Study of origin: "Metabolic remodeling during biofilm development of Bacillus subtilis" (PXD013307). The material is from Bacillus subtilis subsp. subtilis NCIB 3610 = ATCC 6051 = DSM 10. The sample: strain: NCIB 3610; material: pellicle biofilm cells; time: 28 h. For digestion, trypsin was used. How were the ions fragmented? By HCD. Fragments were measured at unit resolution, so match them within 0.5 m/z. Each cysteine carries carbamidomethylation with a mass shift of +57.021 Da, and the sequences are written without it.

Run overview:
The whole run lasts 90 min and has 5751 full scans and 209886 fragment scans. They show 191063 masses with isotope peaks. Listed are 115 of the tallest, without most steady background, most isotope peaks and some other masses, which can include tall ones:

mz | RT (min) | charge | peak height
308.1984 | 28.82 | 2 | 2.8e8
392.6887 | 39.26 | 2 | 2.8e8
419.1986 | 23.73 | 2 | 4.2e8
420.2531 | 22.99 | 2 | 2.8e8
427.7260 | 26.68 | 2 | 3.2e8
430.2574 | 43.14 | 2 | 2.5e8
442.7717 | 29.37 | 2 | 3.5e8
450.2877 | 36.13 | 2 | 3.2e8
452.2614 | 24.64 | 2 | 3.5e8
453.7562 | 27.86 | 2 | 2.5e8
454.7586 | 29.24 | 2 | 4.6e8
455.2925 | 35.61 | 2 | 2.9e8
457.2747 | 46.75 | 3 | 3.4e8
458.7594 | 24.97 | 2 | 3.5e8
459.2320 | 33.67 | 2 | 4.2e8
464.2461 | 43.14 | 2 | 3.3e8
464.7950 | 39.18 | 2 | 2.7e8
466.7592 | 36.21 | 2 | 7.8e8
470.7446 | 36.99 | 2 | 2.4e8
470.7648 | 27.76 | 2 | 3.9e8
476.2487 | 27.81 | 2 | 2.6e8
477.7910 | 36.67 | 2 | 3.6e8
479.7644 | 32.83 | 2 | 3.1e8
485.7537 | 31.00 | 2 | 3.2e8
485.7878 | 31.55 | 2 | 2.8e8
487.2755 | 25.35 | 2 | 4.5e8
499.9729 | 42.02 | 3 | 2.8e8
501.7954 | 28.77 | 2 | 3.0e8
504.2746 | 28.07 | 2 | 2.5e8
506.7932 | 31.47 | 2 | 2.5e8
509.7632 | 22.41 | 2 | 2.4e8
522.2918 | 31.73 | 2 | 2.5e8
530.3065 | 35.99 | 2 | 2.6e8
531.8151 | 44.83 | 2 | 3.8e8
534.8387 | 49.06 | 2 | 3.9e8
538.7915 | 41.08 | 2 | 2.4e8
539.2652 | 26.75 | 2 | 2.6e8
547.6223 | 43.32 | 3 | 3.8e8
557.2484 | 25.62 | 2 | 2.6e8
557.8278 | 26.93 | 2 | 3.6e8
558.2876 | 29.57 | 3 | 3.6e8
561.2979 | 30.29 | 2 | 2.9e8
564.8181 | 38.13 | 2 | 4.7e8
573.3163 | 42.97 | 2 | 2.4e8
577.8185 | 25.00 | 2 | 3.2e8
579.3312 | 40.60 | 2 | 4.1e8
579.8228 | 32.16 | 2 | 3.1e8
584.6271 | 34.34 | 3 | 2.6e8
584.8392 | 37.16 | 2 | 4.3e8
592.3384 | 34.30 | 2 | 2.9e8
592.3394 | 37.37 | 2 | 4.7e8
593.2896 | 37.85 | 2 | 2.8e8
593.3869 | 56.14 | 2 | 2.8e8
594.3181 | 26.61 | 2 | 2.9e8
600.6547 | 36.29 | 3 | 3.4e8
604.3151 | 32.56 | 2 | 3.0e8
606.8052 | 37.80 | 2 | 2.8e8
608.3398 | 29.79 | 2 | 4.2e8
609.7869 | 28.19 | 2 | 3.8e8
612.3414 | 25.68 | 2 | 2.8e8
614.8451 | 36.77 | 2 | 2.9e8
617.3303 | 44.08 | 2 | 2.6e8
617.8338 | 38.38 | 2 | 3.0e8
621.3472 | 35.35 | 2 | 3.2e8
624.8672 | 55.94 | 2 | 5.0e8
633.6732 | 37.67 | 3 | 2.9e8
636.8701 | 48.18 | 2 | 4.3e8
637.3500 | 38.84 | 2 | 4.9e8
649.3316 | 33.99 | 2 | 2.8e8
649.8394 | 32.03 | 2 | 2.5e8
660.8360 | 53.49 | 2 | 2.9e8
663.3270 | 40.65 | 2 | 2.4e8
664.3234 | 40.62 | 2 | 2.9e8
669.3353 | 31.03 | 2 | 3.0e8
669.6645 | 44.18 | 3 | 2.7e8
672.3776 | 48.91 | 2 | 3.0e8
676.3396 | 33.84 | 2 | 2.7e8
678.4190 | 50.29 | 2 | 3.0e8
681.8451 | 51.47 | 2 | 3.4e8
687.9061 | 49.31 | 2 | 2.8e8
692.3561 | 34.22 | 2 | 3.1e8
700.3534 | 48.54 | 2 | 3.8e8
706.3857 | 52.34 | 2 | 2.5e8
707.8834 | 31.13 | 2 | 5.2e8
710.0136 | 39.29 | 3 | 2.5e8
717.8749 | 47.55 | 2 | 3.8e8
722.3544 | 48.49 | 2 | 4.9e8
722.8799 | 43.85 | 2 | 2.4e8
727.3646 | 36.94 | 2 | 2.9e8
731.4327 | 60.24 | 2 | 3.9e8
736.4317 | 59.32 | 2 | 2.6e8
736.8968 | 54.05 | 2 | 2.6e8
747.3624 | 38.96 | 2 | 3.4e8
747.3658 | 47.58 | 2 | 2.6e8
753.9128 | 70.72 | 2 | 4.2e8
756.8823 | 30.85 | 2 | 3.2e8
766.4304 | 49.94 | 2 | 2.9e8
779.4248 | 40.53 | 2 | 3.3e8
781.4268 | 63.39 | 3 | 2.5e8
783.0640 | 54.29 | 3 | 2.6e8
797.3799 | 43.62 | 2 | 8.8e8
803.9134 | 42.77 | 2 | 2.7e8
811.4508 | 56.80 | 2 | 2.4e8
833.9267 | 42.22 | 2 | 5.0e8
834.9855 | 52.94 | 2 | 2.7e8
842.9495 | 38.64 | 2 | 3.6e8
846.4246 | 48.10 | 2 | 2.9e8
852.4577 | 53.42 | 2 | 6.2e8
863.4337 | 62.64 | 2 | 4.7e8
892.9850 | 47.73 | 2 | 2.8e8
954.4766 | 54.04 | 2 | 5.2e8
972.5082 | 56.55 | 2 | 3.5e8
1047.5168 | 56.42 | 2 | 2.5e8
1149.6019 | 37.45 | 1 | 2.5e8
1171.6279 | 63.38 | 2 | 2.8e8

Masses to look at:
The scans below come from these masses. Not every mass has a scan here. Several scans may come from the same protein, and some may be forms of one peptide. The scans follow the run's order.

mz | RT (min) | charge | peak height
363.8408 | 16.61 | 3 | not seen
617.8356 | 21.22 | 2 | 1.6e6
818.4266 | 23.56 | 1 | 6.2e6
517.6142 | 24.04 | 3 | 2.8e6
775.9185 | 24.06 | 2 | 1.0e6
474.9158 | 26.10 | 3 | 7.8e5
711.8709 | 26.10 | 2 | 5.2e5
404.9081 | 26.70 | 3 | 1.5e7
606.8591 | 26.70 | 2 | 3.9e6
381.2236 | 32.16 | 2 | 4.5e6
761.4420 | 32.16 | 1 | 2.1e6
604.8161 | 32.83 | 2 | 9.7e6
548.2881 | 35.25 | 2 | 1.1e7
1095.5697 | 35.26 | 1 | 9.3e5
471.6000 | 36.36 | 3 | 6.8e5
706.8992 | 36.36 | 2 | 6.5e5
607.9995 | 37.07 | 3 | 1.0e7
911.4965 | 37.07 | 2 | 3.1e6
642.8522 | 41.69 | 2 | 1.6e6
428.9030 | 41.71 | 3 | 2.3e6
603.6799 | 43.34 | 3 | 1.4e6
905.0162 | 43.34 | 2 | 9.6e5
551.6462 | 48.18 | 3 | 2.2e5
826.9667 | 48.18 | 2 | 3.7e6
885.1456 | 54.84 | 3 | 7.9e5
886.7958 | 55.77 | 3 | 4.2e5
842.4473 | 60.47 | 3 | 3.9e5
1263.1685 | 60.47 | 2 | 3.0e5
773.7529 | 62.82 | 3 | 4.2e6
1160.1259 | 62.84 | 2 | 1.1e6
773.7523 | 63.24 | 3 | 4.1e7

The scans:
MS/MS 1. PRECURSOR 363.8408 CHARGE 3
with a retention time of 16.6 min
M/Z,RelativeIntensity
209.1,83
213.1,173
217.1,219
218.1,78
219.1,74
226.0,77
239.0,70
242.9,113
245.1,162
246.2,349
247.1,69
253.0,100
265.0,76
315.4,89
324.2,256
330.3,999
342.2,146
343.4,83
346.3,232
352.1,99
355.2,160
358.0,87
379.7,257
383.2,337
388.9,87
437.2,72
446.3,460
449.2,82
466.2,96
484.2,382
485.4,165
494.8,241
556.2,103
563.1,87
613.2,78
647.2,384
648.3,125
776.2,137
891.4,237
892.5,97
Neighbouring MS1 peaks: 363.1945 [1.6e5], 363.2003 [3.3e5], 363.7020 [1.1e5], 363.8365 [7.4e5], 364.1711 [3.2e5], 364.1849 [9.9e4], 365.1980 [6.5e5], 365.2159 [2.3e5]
Candidate peptides:
* TPDEYTHAR - 0.90
Interpreted peaks:
246.2,y2
383.2,y3
484.2,y4
242.9,y4²⁺
647.2,y5
324.2,y5²⁺
388.9,y6²⁺
891.4,y7
446.3,y7²⁺
494.8,y8²⁺
330.3,y8³⁺
466.2,y4-H2O
379.7,y6-H2O²⁺
437.2,y7-H2O²⁺
213.1,b4-H2O²⁺
449.2,b8-H2O²⁺
358.0,p-H2O³⁺
485.4,y4+i
648.3,y5+i
892.5,y7+i

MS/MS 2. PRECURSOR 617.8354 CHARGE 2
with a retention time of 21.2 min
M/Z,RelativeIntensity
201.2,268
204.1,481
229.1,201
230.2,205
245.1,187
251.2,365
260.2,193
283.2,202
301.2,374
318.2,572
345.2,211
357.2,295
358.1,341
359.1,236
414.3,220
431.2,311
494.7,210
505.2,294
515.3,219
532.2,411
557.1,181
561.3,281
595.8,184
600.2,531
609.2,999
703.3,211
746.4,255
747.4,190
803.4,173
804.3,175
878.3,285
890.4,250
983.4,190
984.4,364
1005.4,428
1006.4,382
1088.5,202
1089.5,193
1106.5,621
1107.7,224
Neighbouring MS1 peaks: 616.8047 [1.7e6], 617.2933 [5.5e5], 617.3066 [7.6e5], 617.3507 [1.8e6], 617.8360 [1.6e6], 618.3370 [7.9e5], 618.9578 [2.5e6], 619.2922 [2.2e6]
Candidate peptides:
* KTDSGTITLNGK - 0.99
Interpreted peaks:
204.1,y2
318.2,y3
431.2,y4
532.2,y5
746.4,y7
803.4,y8
890.4,y9
1005.4,y10
1106.5,y11
230.2,b2
345.2,b3
703.3,b7
804.3,b8
1088.5,b11
609.2,p-H2O²⁺
1107.7,y11+i

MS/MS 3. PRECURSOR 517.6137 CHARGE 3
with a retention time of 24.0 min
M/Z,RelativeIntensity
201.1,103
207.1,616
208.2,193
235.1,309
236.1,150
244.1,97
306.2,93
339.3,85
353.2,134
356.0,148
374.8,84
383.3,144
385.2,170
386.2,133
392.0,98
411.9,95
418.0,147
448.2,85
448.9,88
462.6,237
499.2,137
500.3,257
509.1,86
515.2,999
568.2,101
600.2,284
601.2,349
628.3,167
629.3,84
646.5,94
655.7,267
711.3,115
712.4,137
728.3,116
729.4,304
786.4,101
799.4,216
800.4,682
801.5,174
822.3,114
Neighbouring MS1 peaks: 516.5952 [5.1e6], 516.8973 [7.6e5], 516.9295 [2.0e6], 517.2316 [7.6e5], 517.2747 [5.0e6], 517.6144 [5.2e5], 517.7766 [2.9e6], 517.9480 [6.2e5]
Candidate peptides:
* KITESGIGHIPQDR - 0.99
Interpreted peaks:
418.0,y3
515.2,y4
628.3,y5
383.3,y6²⁺
822.3,y7
411.9,y7²⁺
655.7,y12²⁺
729.4,b7
786.4,b8
462.6,b9²⁺
629.3,y5+i

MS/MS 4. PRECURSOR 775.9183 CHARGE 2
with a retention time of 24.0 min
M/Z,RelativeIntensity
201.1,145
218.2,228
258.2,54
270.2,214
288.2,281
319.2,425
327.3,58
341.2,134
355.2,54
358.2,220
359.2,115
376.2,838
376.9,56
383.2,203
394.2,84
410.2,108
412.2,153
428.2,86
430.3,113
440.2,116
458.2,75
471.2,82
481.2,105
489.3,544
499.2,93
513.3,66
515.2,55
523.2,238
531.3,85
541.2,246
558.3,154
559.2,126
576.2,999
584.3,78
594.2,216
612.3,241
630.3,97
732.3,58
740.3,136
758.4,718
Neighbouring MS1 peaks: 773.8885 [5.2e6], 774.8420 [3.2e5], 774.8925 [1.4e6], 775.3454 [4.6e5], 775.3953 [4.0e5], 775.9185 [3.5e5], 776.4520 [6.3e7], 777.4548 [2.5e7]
Candidate peptides:
* KITESGIGHIPQDR - 0.60
* another sequence or form - 0.40
Interpreted peaks:
515.2,y4
541.2,b5-H2O

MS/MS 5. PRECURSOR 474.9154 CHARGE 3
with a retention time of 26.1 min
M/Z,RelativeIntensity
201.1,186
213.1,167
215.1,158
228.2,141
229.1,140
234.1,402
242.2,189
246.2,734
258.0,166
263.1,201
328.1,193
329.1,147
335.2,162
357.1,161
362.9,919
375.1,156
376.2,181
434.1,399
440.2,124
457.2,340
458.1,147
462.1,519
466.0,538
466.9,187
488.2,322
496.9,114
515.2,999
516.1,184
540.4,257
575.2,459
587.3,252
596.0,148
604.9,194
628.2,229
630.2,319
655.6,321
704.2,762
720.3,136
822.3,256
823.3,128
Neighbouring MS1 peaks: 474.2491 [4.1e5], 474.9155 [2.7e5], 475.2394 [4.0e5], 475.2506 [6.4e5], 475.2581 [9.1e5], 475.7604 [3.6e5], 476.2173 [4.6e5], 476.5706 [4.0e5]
Against scan 3, this peptide measures about 128.09 Da lighter. The peaks in common include scan 3's y4, y5, y7 and y12²⁺.
Candidate peptides:
* ITESGIGHIPQDR - 0.99
Interpreted peaks:
515.2,y4
258.0,y4²⁺
628.2,y5
822.3,y7
496.9,y9²⁺
540.4,y10²⁺
604.9,y11²⁺
655.6,y12²⁺
215.1,b2
488.2,b5
516.1,y4+i
823.3,y7+i

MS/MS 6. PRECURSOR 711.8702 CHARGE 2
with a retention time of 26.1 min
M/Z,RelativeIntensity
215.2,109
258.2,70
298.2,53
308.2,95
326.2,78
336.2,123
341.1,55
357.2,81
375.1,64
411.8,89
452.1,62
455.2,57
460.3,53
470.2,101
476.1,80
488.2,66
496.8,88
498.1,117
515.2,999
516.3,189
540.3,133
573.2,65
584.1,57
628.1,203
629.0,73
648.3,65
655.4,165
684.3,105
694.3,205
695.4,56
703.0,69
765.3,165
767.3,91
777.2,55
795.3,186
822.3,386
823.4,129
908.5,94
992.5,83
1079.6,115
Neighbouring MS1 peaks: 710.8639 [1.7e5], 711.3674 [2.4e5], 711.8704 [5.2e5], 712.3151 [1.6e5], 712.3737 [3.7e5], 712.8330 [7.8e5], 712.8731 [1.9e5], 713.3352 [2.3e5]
The same neutral mass as scan 5, in a different charge state and at about the same time. Recurring here: that scan's b2, b5, y4, y5, y7, y9²⁺, y10²⁺ and y12²⁺.
Candidate peptides:
* ITESGIGHIPQDR - 0.99
Interpreted peaks:
515.2,y4
628.1,y5
765.3,y6
822.3,y7
411.8,y7²⁺
992.5,y9
496.8,y9²⁺
1079.6,y10
540.3,y10²⁺
655.4,y12²⁺
215.2,b2
488.2,b5
795.3,b8
908.5,b9
498.1,y4-NH3
326.2,b3-H2O
470.2,b5-H2O
777.2,b8-H2O
460.3,a5
573.2,a6
767.3,a8
703.0,p-H2O²⁺
516.3,y4+i
629.0,y5+i
823.4,y7+i

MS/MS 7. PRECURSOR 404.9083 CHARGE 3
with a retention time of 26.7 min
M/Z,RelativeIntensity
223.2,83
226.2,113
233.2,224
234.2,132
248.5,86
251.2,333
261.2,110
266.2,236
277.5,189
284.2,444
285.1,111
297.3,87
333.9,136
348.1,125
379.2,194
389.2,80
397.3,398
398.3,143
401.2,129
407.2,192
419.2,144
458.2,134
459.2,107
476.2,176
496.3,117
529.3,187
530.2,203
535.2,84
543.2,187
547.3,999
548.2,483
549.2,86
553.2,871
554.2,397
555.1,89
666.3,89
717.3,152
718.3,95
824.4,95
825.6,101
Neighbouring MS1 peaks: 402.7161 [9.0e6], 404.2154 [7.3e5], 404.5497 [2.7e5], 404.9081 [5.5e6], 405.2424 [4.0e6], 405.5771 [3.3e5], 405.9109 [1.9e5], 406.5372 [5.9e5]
Candidate peptides:
* KPYSALGVLHK - 0.99
Interpreted peaks:
284.2,y2
397.3,y3
496.3,y4
553.2,y5
277.5,y5²⁺
333.9,y6²⁺
824.4,y8
226.2,b2
389.2,b3
476.2,b4
547.3,b5
717.3,b7
379.2,y3-H2O
458.2,b4-H2O
529.3,b5-H2O
398.3,y3+i
548.2,b5+i
554.2,y5+i

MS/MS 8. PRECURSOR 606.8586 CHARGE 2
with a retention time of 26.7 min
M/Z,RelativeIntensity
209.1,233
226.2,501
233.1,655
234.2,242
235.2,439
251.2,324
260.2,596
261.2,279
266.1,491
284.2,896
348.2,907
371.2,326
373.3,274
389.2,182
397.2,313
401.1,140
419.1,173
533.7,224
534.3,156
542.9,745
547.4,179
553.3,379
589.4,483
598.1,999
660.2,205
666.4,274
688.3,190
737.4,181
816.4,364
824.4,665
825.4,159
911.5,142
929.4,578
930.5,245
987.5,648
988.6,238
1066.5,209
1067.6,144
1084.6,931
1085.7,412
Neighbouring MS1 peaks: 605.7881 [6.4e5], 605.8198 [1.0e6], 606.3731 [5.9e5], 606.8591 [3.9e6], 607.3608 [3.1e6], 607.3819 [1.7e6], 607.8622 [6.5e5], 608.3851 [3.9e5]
Same neutral mass as scan 7, at another charge and at about the same time. Recurring here: that scan's b2, b3, b5, y2, y3, y5 and y8.
Candidate peptides:
* KPYSALGVLHK - 0.99
Interpreted peaks:
284.2,y2
397.2,y3
553.3,y5
666.4,y6
737.4,y7
824.4,y8
987.5,y9
1084.6,y10
542.9,y10²⁺
226.2,b2
389.2,b3
547.4,b5
660.2,b6
816.4,b8
929.4,b9
1066.5,b10
266.1,y2-H2O
209.1,b2-NH3
371.2,b3-H2O
911.5,b9-H2O
533.7,b10²⁺ or y10-H2O²⁺
598.1,p-H2O²⁺
825.4,y8+i
930.5,b9+i
988.6,y9+i
1085.7,y10+i

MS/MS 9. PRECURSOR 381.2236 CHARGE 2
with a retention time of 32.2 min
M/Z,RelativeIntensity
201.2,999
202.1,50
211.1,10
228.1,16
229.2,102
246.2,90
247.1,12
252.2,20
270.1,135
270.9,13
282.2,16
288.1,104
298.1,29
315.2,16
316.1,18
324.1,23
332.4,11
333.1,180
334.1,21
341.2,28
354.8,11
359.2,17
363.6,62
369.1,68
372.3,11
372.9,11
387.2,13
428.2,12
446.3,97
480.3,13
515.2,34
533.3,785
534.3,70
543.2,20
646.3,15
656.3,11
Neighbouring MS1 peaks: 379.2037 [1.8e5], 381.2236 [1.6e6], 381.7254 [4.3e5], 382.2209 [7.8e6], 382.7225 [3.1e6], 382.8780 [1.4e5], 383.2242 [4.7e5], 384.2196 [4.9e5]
Candidate peptides:
* DLSLSVK - 0.99
Interpreted peaks:
246.2,y2
333.1,y3
446.3,y4
533.3,y5
515.2,y5-H2O
298.1,b3-H2O
201.2,a2
288.1,a3
229.2,b2 or y2-NH3
534.3,y5+i

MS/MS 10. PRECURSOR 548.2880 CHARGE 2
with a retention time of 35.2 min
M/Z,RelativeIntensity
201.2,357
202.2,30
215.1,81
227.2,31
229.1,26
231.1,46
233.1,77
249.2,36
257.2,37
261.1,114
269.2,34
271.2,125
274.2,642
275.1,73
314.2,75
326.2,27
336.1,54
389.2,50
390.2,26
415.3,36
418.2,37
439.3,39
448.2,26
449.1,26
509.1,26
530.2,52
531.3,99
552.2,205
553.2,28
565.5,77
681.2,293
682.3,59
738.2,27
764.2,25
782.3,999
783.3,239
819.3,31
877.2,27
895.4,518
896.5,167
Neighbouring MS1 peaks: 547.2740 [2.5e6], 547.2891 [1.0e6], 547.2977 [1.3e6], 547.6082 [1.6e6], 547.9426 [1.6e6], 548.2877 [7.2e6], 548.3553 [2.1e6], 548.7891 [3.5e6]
Candidate peptides:
* SLITEYDVR - 0.99
Interpreted peaks:
274.2,y2
389.2,y3
552.2,y4
681.2,y5
782.3,y6
895.4,y7
448.2,y7²⁺
201.2,b2
314.2,b3
415.3,b4
257.2,y2-NH3
764.2,y6-H2O
553.2,y4+i
682.3,y5+i
783.3,y6+i
896.5,y7+i

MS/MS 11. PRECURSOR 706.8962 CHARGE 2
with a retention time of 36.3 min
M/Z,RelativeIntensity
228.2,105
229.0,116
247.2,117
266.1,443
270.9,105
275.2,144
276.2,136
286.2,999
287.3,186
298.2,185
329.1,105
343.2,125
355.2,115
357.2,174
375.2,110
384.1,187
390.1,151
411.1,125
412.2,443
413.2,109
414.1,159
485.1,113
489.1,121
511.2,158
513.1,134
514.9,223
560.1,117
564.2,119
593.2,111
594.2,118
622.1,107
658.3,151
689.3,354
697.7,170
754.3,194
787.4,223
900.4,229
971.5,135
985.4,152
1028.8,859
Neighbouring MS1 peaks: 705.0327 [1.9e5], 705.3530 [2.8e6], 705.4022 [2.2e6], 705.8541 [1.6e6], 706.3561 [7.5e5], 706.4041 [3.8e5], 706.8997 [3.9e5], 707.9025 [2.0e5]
Candidate peptides:
* GLDVGAIEFVHKK - 0.90
Interpreted peaks:
275.2,y2
412.2,y3
511.2,y4
658.3,y5
787.4,y6
900.4,y7
971.5,y8
1028.8,y9
514.9,y9²⁺
622.1,y11²⁺
286.2,b3
513.1,b6
357.2,a4
414.1,a5
697.7,p-H2O²⁺
413.2,y3+i

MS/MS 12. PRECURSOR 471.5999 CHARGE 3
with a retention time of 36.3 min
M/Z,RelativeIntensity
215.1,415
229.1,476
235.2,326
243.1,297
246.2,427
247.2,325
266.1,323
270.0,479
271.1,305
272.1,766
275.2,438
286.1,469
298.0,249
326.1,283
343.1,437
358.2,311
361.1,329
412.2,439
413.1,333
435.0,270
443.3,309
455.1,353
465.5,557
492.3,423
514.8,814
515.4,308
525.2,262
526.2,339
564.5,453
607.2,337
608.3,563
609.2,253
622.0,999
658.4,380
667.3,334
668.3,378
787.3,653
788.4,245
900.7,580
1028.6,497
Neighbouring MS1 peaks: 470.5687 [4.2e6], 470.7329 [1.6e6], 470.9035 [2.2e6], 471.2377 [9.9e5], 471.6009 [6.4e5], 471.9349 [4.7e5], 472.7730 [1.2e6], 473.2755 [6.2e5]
Same neutral mass as scan 11, at another charge and at about the same time. Recurring here: that scan's b3, y2, y3, y5, y6, y9, y9²⁺ and y11²⁺.
Candidate peptides:
* GLDVGAIEFVHKK - 0.90
Interpreted peaks:
275.2,y2
412.2,y3
658.4,y5
787.3,y6
1028.6,y9
514.8,y9²⁺
564.5,y10²⁺
622.0,y11²⁺
286.1,b3
492.3,b10-H2O²⁺
788.4,y6+i

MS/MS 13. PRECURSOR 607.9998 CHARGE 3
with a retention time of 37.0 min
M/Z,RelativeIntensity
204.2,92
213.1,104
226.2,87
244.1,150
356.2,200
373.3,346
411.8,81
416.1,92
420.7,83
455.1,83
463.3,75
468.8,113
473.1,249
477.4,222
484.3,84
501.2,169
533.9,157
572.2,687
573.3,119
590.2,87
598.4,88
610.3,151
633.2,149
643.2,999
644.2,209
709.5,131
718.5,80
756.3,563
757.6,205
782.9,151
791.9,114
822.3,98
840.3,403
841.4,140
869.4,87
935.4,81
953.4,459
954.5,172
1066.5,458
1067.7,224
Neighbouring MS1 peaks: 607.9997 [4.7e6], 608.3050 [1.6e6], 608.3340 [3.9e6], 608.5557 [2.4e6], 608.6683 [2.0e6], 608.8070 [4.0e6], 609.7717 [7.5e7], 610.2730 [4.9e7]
Candidate peptides:
* EIDRNPDLLIAAQPTR - 0.90
Interpreted peaks:
373.3,y3
501.2,y4
572.2,y5
643.2,y6
756.3,y7
869.4,y8
840.3,b7
420.7,b7²⁺
953.4,b8
477.4,b8²⁺
1066.5,b9
533.9,b9²⁺
590.2,b10²⁺
356.2,y3-NH3
822.3,b7-H2O
935.4,b8-H2O
573.3,y5+i
644.2,y6+i
841.4,b7+i
954.5,b8+i
1067.7,b9+i

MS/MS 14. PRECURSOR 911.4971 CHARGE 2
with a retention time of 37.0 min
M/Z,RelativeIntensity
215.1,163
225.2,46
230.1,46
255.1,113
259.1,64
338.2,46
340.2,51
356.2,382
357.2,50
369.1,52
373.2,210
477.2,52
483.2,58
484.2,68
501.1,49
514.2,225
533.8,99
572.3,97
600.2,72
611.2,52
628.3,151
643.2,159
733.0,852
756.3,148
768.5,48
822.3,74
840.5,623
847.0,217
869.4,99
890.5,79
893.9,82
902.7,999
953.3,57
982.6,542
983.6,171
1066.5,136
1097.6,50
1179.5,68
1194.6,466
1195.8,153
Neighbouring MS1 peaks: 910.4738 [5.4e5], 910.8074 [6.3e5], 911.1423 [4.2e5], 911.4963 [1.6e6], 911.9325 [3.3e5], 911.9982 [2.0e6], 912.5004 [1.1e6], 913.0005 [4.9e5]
Same neutral mass as scan 13, at another charge and at about the same time. The peaks in common include scan 13's b9, b9²⁺, y3, y4, y5, y6, y7 and y8.
Candidate peptides:
* EIDRNPDLLIAAQPTR - 0.99
Interpreted peaks:
373.2,y3
501.1,y4
572.3,y5
643.2,y6
756.3,y7
869.4,y8
982.6,y9
1097.6,y10
1194.6,y11
733.0,y13²⁺
847.0,y15²⁺
514.2,b4
628.3,b5
840.5,b7
953.3,b8
477.2,b8²⁺
1066.5,b9
533.8,b9²⁺
1179.5,b10
259.1,y2-NH3
356.2,y3-NH3
483.2,y4-H2O
484.2,y4-NH3
225.2,b2-H2O
340.2,b3-H2O
611.2,b5-NH3
822.3,b7-H2O
215.1,a2
600.2,a5
902.7,p-H2O²⁺
357.2,y3-NH3+i
983.6,y9+i
1195.8,y11+i

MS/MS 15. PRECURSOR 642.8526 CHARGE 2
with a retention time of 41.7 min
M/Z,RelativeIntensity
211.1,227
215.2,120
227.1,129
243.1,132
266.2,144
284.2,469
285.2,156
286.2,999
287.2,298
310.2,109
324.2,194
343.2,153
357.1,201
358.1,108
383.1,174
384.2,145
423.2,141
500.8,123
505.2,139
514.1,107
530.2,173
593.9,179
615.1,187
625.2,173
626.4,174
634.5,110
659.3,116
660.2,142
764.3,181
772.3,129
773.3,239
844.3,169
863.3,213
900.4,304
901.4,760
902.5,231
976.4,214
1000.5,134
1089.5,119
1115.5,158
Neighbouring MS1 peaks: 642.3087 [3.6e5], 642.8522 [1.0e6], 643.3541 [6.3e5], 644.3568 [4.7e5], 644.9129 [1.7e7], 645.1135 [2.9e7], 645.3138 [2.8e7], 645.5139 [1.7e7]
Relative to scan 11, this peptide measures about 128.09 Da lighter. The peaks in common include scan 11's b3. Moved by the same mass: that scan's y3 to 284.2 (y2 here), y4 to 383.1 (y3 here), y5 to 530.2 (y4 here), y6 to 659.3 (y5 here), y9 to 900.4 (y8 here).
Candidate peptides:
* GLDVGAIEFVHK - 0.99
Interpreted peaks:
284.2,y2
383.1,y3
530.2,y4
659.3,y5
900.4,y8
286.2,b3
626.4,b7
266.2,y2-H2O
357.1,a4

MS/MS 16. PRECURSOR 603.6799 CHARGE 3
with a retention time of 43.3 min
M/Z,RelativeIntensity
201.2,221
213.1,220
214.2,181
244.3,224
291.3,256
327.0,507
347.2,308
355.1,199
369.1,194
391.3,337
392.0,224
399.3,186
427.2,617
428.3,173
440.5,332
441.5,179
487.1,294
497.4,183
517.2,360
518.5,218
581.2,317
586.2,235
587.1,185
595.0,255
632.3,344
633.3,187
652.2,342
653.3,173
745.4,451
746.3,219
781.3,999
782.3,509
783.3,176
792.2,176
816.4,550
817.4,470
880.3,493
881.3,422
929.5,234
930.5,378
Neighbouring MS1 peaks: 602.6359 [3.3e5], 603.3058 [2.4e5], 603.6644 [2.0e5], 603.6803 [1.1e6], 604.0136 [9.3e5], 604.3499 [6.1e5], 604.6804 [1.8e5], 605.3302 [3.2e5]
Candidate peptides:
* RAAQPGAEVLAIDGITVK - 0.99
Interpreted peaks:
347.2,y3
517.2,y5
632.3,y6
745.4,y7
816.4,y8
929.5,y9
427.2,b4
581.2,b6
291.3,b6²⁺
652.2,b7
781.3,b8
391.3,b8²⁺
880.3,b9
440.5,b9²⁺
497.4,b10²⁺
428.3,b4+i
633.3,y6+i
653.3,b7+i
746.3,y7+i

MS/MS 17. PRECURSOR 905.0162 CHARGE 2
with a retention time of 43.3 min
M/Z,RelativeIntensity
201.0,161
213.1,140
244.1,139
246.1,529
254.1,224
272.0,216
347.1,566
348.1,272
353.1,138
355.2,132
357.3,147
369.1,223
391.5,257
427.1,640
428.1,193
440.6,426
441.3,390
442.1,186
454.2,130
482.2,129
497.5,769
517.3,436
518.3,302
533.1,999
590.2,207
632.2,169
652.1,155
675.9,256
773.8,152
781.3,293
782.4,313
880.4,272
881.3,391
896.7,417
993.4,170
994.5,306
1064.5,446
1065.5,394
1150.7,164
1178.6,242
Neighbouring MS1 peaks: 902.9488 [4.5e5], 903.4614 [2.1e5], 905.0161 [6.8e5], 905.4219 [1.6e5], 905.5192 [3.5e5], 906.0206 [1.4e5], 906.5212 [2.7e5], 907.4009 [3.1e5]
The same neutral mass as scan 16, at another charge and at about the same time. The peaks in common include scan 16's b4, b7, b8, b9, b9²⁺, y3, y5 and y6.
Candidate peptides:
* RAAQPGAEVLAIDGITVK - 0.99
Interpreted peaks:
246.1,y2
347.1,y3
517.3,y5
632.2,y6
427.1,b4
652.1,b7
781.3,b8
880.4,b9
440.6,b9²⁺
993.4,b10
1064.5,b11
782.4,b16²⁺ or y16-H2O²⁺
428.1,b4+i

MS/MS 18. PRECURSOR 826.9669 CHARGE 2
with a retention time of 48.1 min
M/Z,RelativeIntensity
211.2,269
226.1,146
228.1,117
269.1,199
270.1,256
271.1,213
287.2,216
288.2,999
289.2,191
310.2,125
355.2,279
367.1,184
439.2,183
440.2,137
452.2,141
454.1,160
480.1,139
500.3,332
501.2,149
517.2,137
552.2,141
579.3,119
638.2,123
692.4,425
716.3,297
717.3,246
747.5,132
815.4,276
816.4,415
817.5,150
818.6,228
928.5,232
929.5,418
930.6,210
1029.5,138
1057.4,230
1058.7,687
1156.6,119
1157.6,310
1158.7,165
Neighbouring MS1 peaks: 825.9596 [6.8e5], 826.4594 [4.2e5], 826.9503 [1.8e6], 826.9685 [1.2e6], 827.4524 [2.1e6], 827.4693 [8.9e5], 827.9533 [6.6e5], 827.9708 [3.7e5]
Compared with scan 16, the neutral mass is about 156.10 Da lighter. Recurring here: that scan's y5, y8 and y9.
Candidate peptides:
* AAQPGAEVLAIDGITVK - 0.90
Interpreted peaks:
517.2,y5
816.4,y8
929.5,y9
1157.6,y11
579.3,y11²⁺
228.1,y2-H2O
500.3,y5-NH3
501.2,y5-NH3+i
817.5,y8+i
930.6,y9+i
1158.7,y11+i

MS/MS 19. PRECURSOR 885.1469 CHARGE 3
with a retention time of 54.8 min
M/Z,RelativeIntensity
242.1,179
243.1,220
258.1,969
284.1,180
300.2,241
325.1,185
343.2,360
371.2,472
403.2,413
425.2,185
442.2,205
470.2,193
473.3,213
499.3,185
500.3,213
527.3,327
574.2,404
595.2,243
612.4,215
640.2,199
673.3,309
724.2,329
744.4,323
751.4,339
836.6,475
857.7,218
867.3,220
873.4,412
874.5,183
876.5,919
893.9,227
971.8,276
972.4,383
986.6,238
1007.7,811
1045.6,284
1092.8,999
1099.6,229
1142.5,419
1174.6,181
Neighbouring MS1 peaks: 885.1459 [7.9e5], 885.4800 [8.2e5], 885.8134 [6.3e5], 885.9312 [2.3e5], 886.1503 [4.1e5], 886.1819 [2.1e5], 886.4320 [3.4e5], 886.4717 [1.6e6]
Candidate peptides:
* AGEIVGIAGVDGNGQSELIEAVTGLRK - 0.99
Interpreted peaks:
473.3,y4
574.2,y5
673.3,y6
744.4,y7
873.4,y8
986.6,y9
1099.6,y10
751.4,y14²⁺
836.6,y16²⁺
893.9,y17²⁺
972.4,y19²⁺
1007.7,y20²⁺
1092.8,y22²⁺
1142.5,y23²⁺
258.1,b3
371.2,b4
470.2,b5
527.3,b6
640.2,b7
867.3,b10
442.2,a5
874.5,y8+i

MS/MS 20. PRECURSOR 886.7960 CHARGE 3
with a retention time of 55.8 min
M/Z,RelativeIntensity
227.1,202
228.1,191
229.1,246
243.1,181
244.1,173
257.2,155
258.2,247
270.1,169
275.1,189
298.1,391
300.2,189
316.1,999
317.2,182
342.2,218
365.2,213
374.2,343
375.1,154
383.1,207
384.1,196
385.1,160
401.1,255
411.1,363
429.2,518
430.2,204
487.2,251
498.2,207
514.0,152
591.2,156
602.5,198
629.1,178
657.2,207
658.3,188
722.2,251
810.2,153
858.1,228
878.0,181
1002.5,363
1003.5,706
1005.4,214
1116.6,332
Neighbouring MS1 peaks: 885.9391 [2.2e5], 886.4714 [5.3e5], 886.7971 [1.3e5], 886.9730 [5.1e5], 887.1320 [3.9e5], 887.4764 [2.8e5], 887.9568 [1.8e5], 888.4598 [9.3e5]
Candidate peptides:
* IIASVNPQETTEQELGLLMAGSTQK - 0.90
Interpreted peaks:
275.1,y2
591.2,y6
722.2,y7
1005.4,y10
227.1,b2
298.1,b3
257.2,y2-H2O
258.2,y2-NH3
270.1,a3

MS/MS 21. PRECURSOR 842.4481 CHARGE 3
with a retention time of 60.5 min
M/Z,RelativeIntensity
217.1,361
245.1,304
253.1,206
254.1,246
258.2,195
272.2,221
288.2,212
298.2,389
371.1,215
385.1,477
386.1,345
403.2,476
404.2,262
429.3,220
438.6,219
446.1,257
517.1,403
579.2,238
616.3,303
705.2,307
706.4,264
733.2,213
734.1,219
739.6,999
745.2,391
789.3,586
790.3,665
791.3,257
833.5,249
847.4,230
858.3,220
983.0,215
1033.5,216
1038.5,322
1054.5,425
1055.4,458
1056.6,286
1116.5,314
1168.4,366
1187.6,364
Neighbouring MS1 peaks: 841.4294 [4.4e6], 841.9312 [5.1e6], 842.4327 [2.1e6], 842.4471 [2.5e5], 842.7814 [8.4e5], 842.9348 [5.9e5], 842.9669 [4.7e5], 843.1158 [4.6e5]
Against scan 19, this peptide measures about 128.10 Da lighter. Recurring here: scan 19's b3 and b4. Shifted by that mass: that scan's y5 to 446.1 (y4 here), y7 to 616.3 (y6 here), y8 to 745.2 (y7 here), y9 to 858.3 (y8 here).
Candidate peptides:
* AGEIVGIAGVDGNGQSELIEAVTGLR - 0.90
Interpreted peaks:
288.2,y2
446.1,y4
616.3,y6
745.2,y7
858.3,y8
1187.6,y11
258.2,b3
371.1,b4

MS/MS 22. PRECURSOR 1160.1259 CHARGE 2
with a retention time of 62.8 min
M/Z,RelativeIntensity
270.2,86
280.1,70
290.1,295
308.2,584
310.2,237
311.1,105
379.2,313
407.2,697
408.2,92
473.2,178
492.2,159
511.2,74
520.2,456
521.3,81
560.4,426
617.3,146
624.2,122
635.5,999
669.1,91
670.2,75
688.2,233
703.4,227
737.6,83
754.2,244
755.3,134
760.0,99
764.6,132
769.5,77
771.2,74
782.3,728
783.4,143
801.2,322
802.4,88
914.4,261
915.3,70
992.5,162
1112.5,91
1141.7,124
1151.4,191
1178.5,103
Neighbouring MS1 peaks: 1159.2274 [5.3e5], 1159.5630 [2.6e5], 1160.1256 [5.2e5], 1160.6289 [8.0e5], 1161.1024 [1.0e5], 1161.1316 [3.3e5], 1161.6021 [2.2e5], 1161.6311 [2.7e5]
Candidate peptides:
* HGLVLDFPIGENILLQSYYK - 0.99
Interpreted peaks:
310.2,y2
473.2,y3
560.4,y4
688.2,y5
801.2,y6
914.4,y7
1141.7,y9
769.5,y13²⁺
308.2,b3
407.2,b4
520.2,b5
782.3,b7
992.5,b9
1178.5,b11
703.4,b13²⁺
760.0,b14²⁺
290.1,b3-H2O
617.3,b6-H2O
280.1,a3
379.2,a4
408.2,b4+i
521.3,b5+i
915.3,y7+i

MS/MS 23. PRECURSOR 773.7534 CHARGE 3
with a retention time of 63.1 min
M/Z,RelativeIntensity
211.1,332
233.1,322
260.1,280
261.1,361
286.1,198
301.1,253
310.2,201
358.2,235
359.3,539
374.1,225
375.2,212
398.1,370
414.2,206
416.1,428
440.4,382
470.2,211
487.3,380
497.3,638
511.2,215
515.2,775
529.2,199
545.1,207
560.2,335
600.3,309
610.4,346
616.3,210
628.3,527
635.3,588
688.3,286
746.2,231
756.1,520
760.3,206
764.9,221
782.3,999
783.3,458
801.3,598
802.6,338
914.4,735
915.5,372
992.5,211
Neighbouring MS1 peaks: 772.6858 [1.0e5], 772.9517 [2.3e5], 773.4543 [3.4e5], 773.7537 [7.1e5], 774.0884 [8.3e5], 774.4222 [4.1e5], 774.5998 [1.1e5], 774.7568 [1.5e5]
The same neutral mass as scan 22, in a different charge state and at about the same time. Recurring here: that scan's b7, b9, y2, y4, y5, y6 and y7.
Candidate peptides:
* HGLVLDFPIGENILLQSYYK - 0.99
Interpreted peaks:
310.2,y2
560.2,y4
688.3,y5
801.3,y6
914.4,y7
261.1,b5²⁺
635.3,b6
782.3,b7
440.4,b8²⁺
992.5,b9
760.3,b14²⁺ or y13-H2O²⁺
783.3,b7+i
915.5,y7+i

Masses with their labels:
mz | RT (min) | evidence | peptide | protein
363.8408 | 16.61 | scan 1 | TPDEYTHAR | nupO
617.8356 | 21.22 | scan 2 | KTDSGTITLNGK | nupO
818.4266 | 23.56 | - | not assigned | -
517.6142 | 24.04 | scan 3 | KITESGIGHIPQDR | nupO
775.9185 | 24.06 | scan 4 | KITESGIGHIPQDR (uncertain) | nupO, if the peptide is right
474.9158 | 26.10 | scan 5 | ITESGIGHIPQDR | nupO
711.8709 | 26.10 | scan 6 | ITESGIGHIPQDR | nupO
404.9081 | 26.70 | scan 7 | KPYSALGVLHK | nupO
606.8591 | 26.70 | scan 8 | KPYSALGVLHK | nupO
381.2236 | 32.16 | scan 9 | DLSLSVK | nupO
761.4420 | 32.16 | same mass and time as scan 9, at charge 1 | DLSLSVK | nupO
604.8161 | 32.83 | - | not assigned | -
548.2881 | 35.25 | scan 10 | SLITEYDVR | nupO
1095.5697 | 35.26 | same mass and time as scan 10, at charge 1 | SLITEYDVR | nupO
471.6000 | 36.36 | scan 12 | GLDVGAIEFVHKK | nupO
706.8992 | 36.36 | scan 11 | GLDVGAIEFVHKK | nupO
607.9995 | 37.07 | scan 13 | EIDRNPDLLIAAQPTR | nupO
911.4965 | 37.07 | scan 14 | EIDRNPDLLIAAQPTR | nupO
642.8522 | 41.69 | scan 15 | GLDVGAIEFVHK | nupO
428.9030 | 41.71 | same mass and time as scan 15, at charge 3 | GLDVGAIEFVHK | nupO
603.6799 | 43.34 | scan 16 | RAAQPGAEVLAIDGITVK | nupO
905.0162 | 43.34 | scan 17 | RAAQPGAEVLAIDGITVK | nupO
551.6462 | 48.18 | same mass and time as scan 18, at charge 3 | AAQPGAEVLAIDGITVK | nupO
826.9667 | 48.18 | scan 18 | AAQPGAEVLAIDGITVK | nupO
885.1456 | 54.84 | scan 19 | AGEIVGIAGVDGNGQSELIEAVTGLRK | nupO
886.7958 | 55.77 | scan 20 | IIASVNPQETTEQELGLLMAGSTQK | nupO
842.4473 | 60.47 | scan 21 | AGEIVGIAGVDGNGQSELIEAVTGLR | nupO
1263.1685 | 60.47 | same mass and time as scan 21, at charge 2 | AGEIVGIAGVDGNGQSELIEAVTGLR | nupO
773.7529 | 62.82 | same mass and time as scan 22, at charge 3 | HGLVLDFPIGENILLQSYYK | nupO
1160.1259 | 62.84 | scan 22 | HGLVLDFPIGENILLQSYYK | nupO
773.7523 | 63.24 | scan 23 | HGLVLDFPIGENILLQSYYK | nupO

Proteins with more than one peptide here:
- Scans 1, 2, 3, 5, 6, 7, 8, 9, 10, 11, 12, 13, 14, 15, 16, 17, 18, 19, 20, 21, 22 and 23: 16 peptides of Guanosine import ATP-binding protein NupO (nupO, O05253). These scans cover residues 248-265, 275-319, 328-341, 344-374, 383-400, 415-443 and 479-503 of its 510 residues. Scan 4 may belong here too.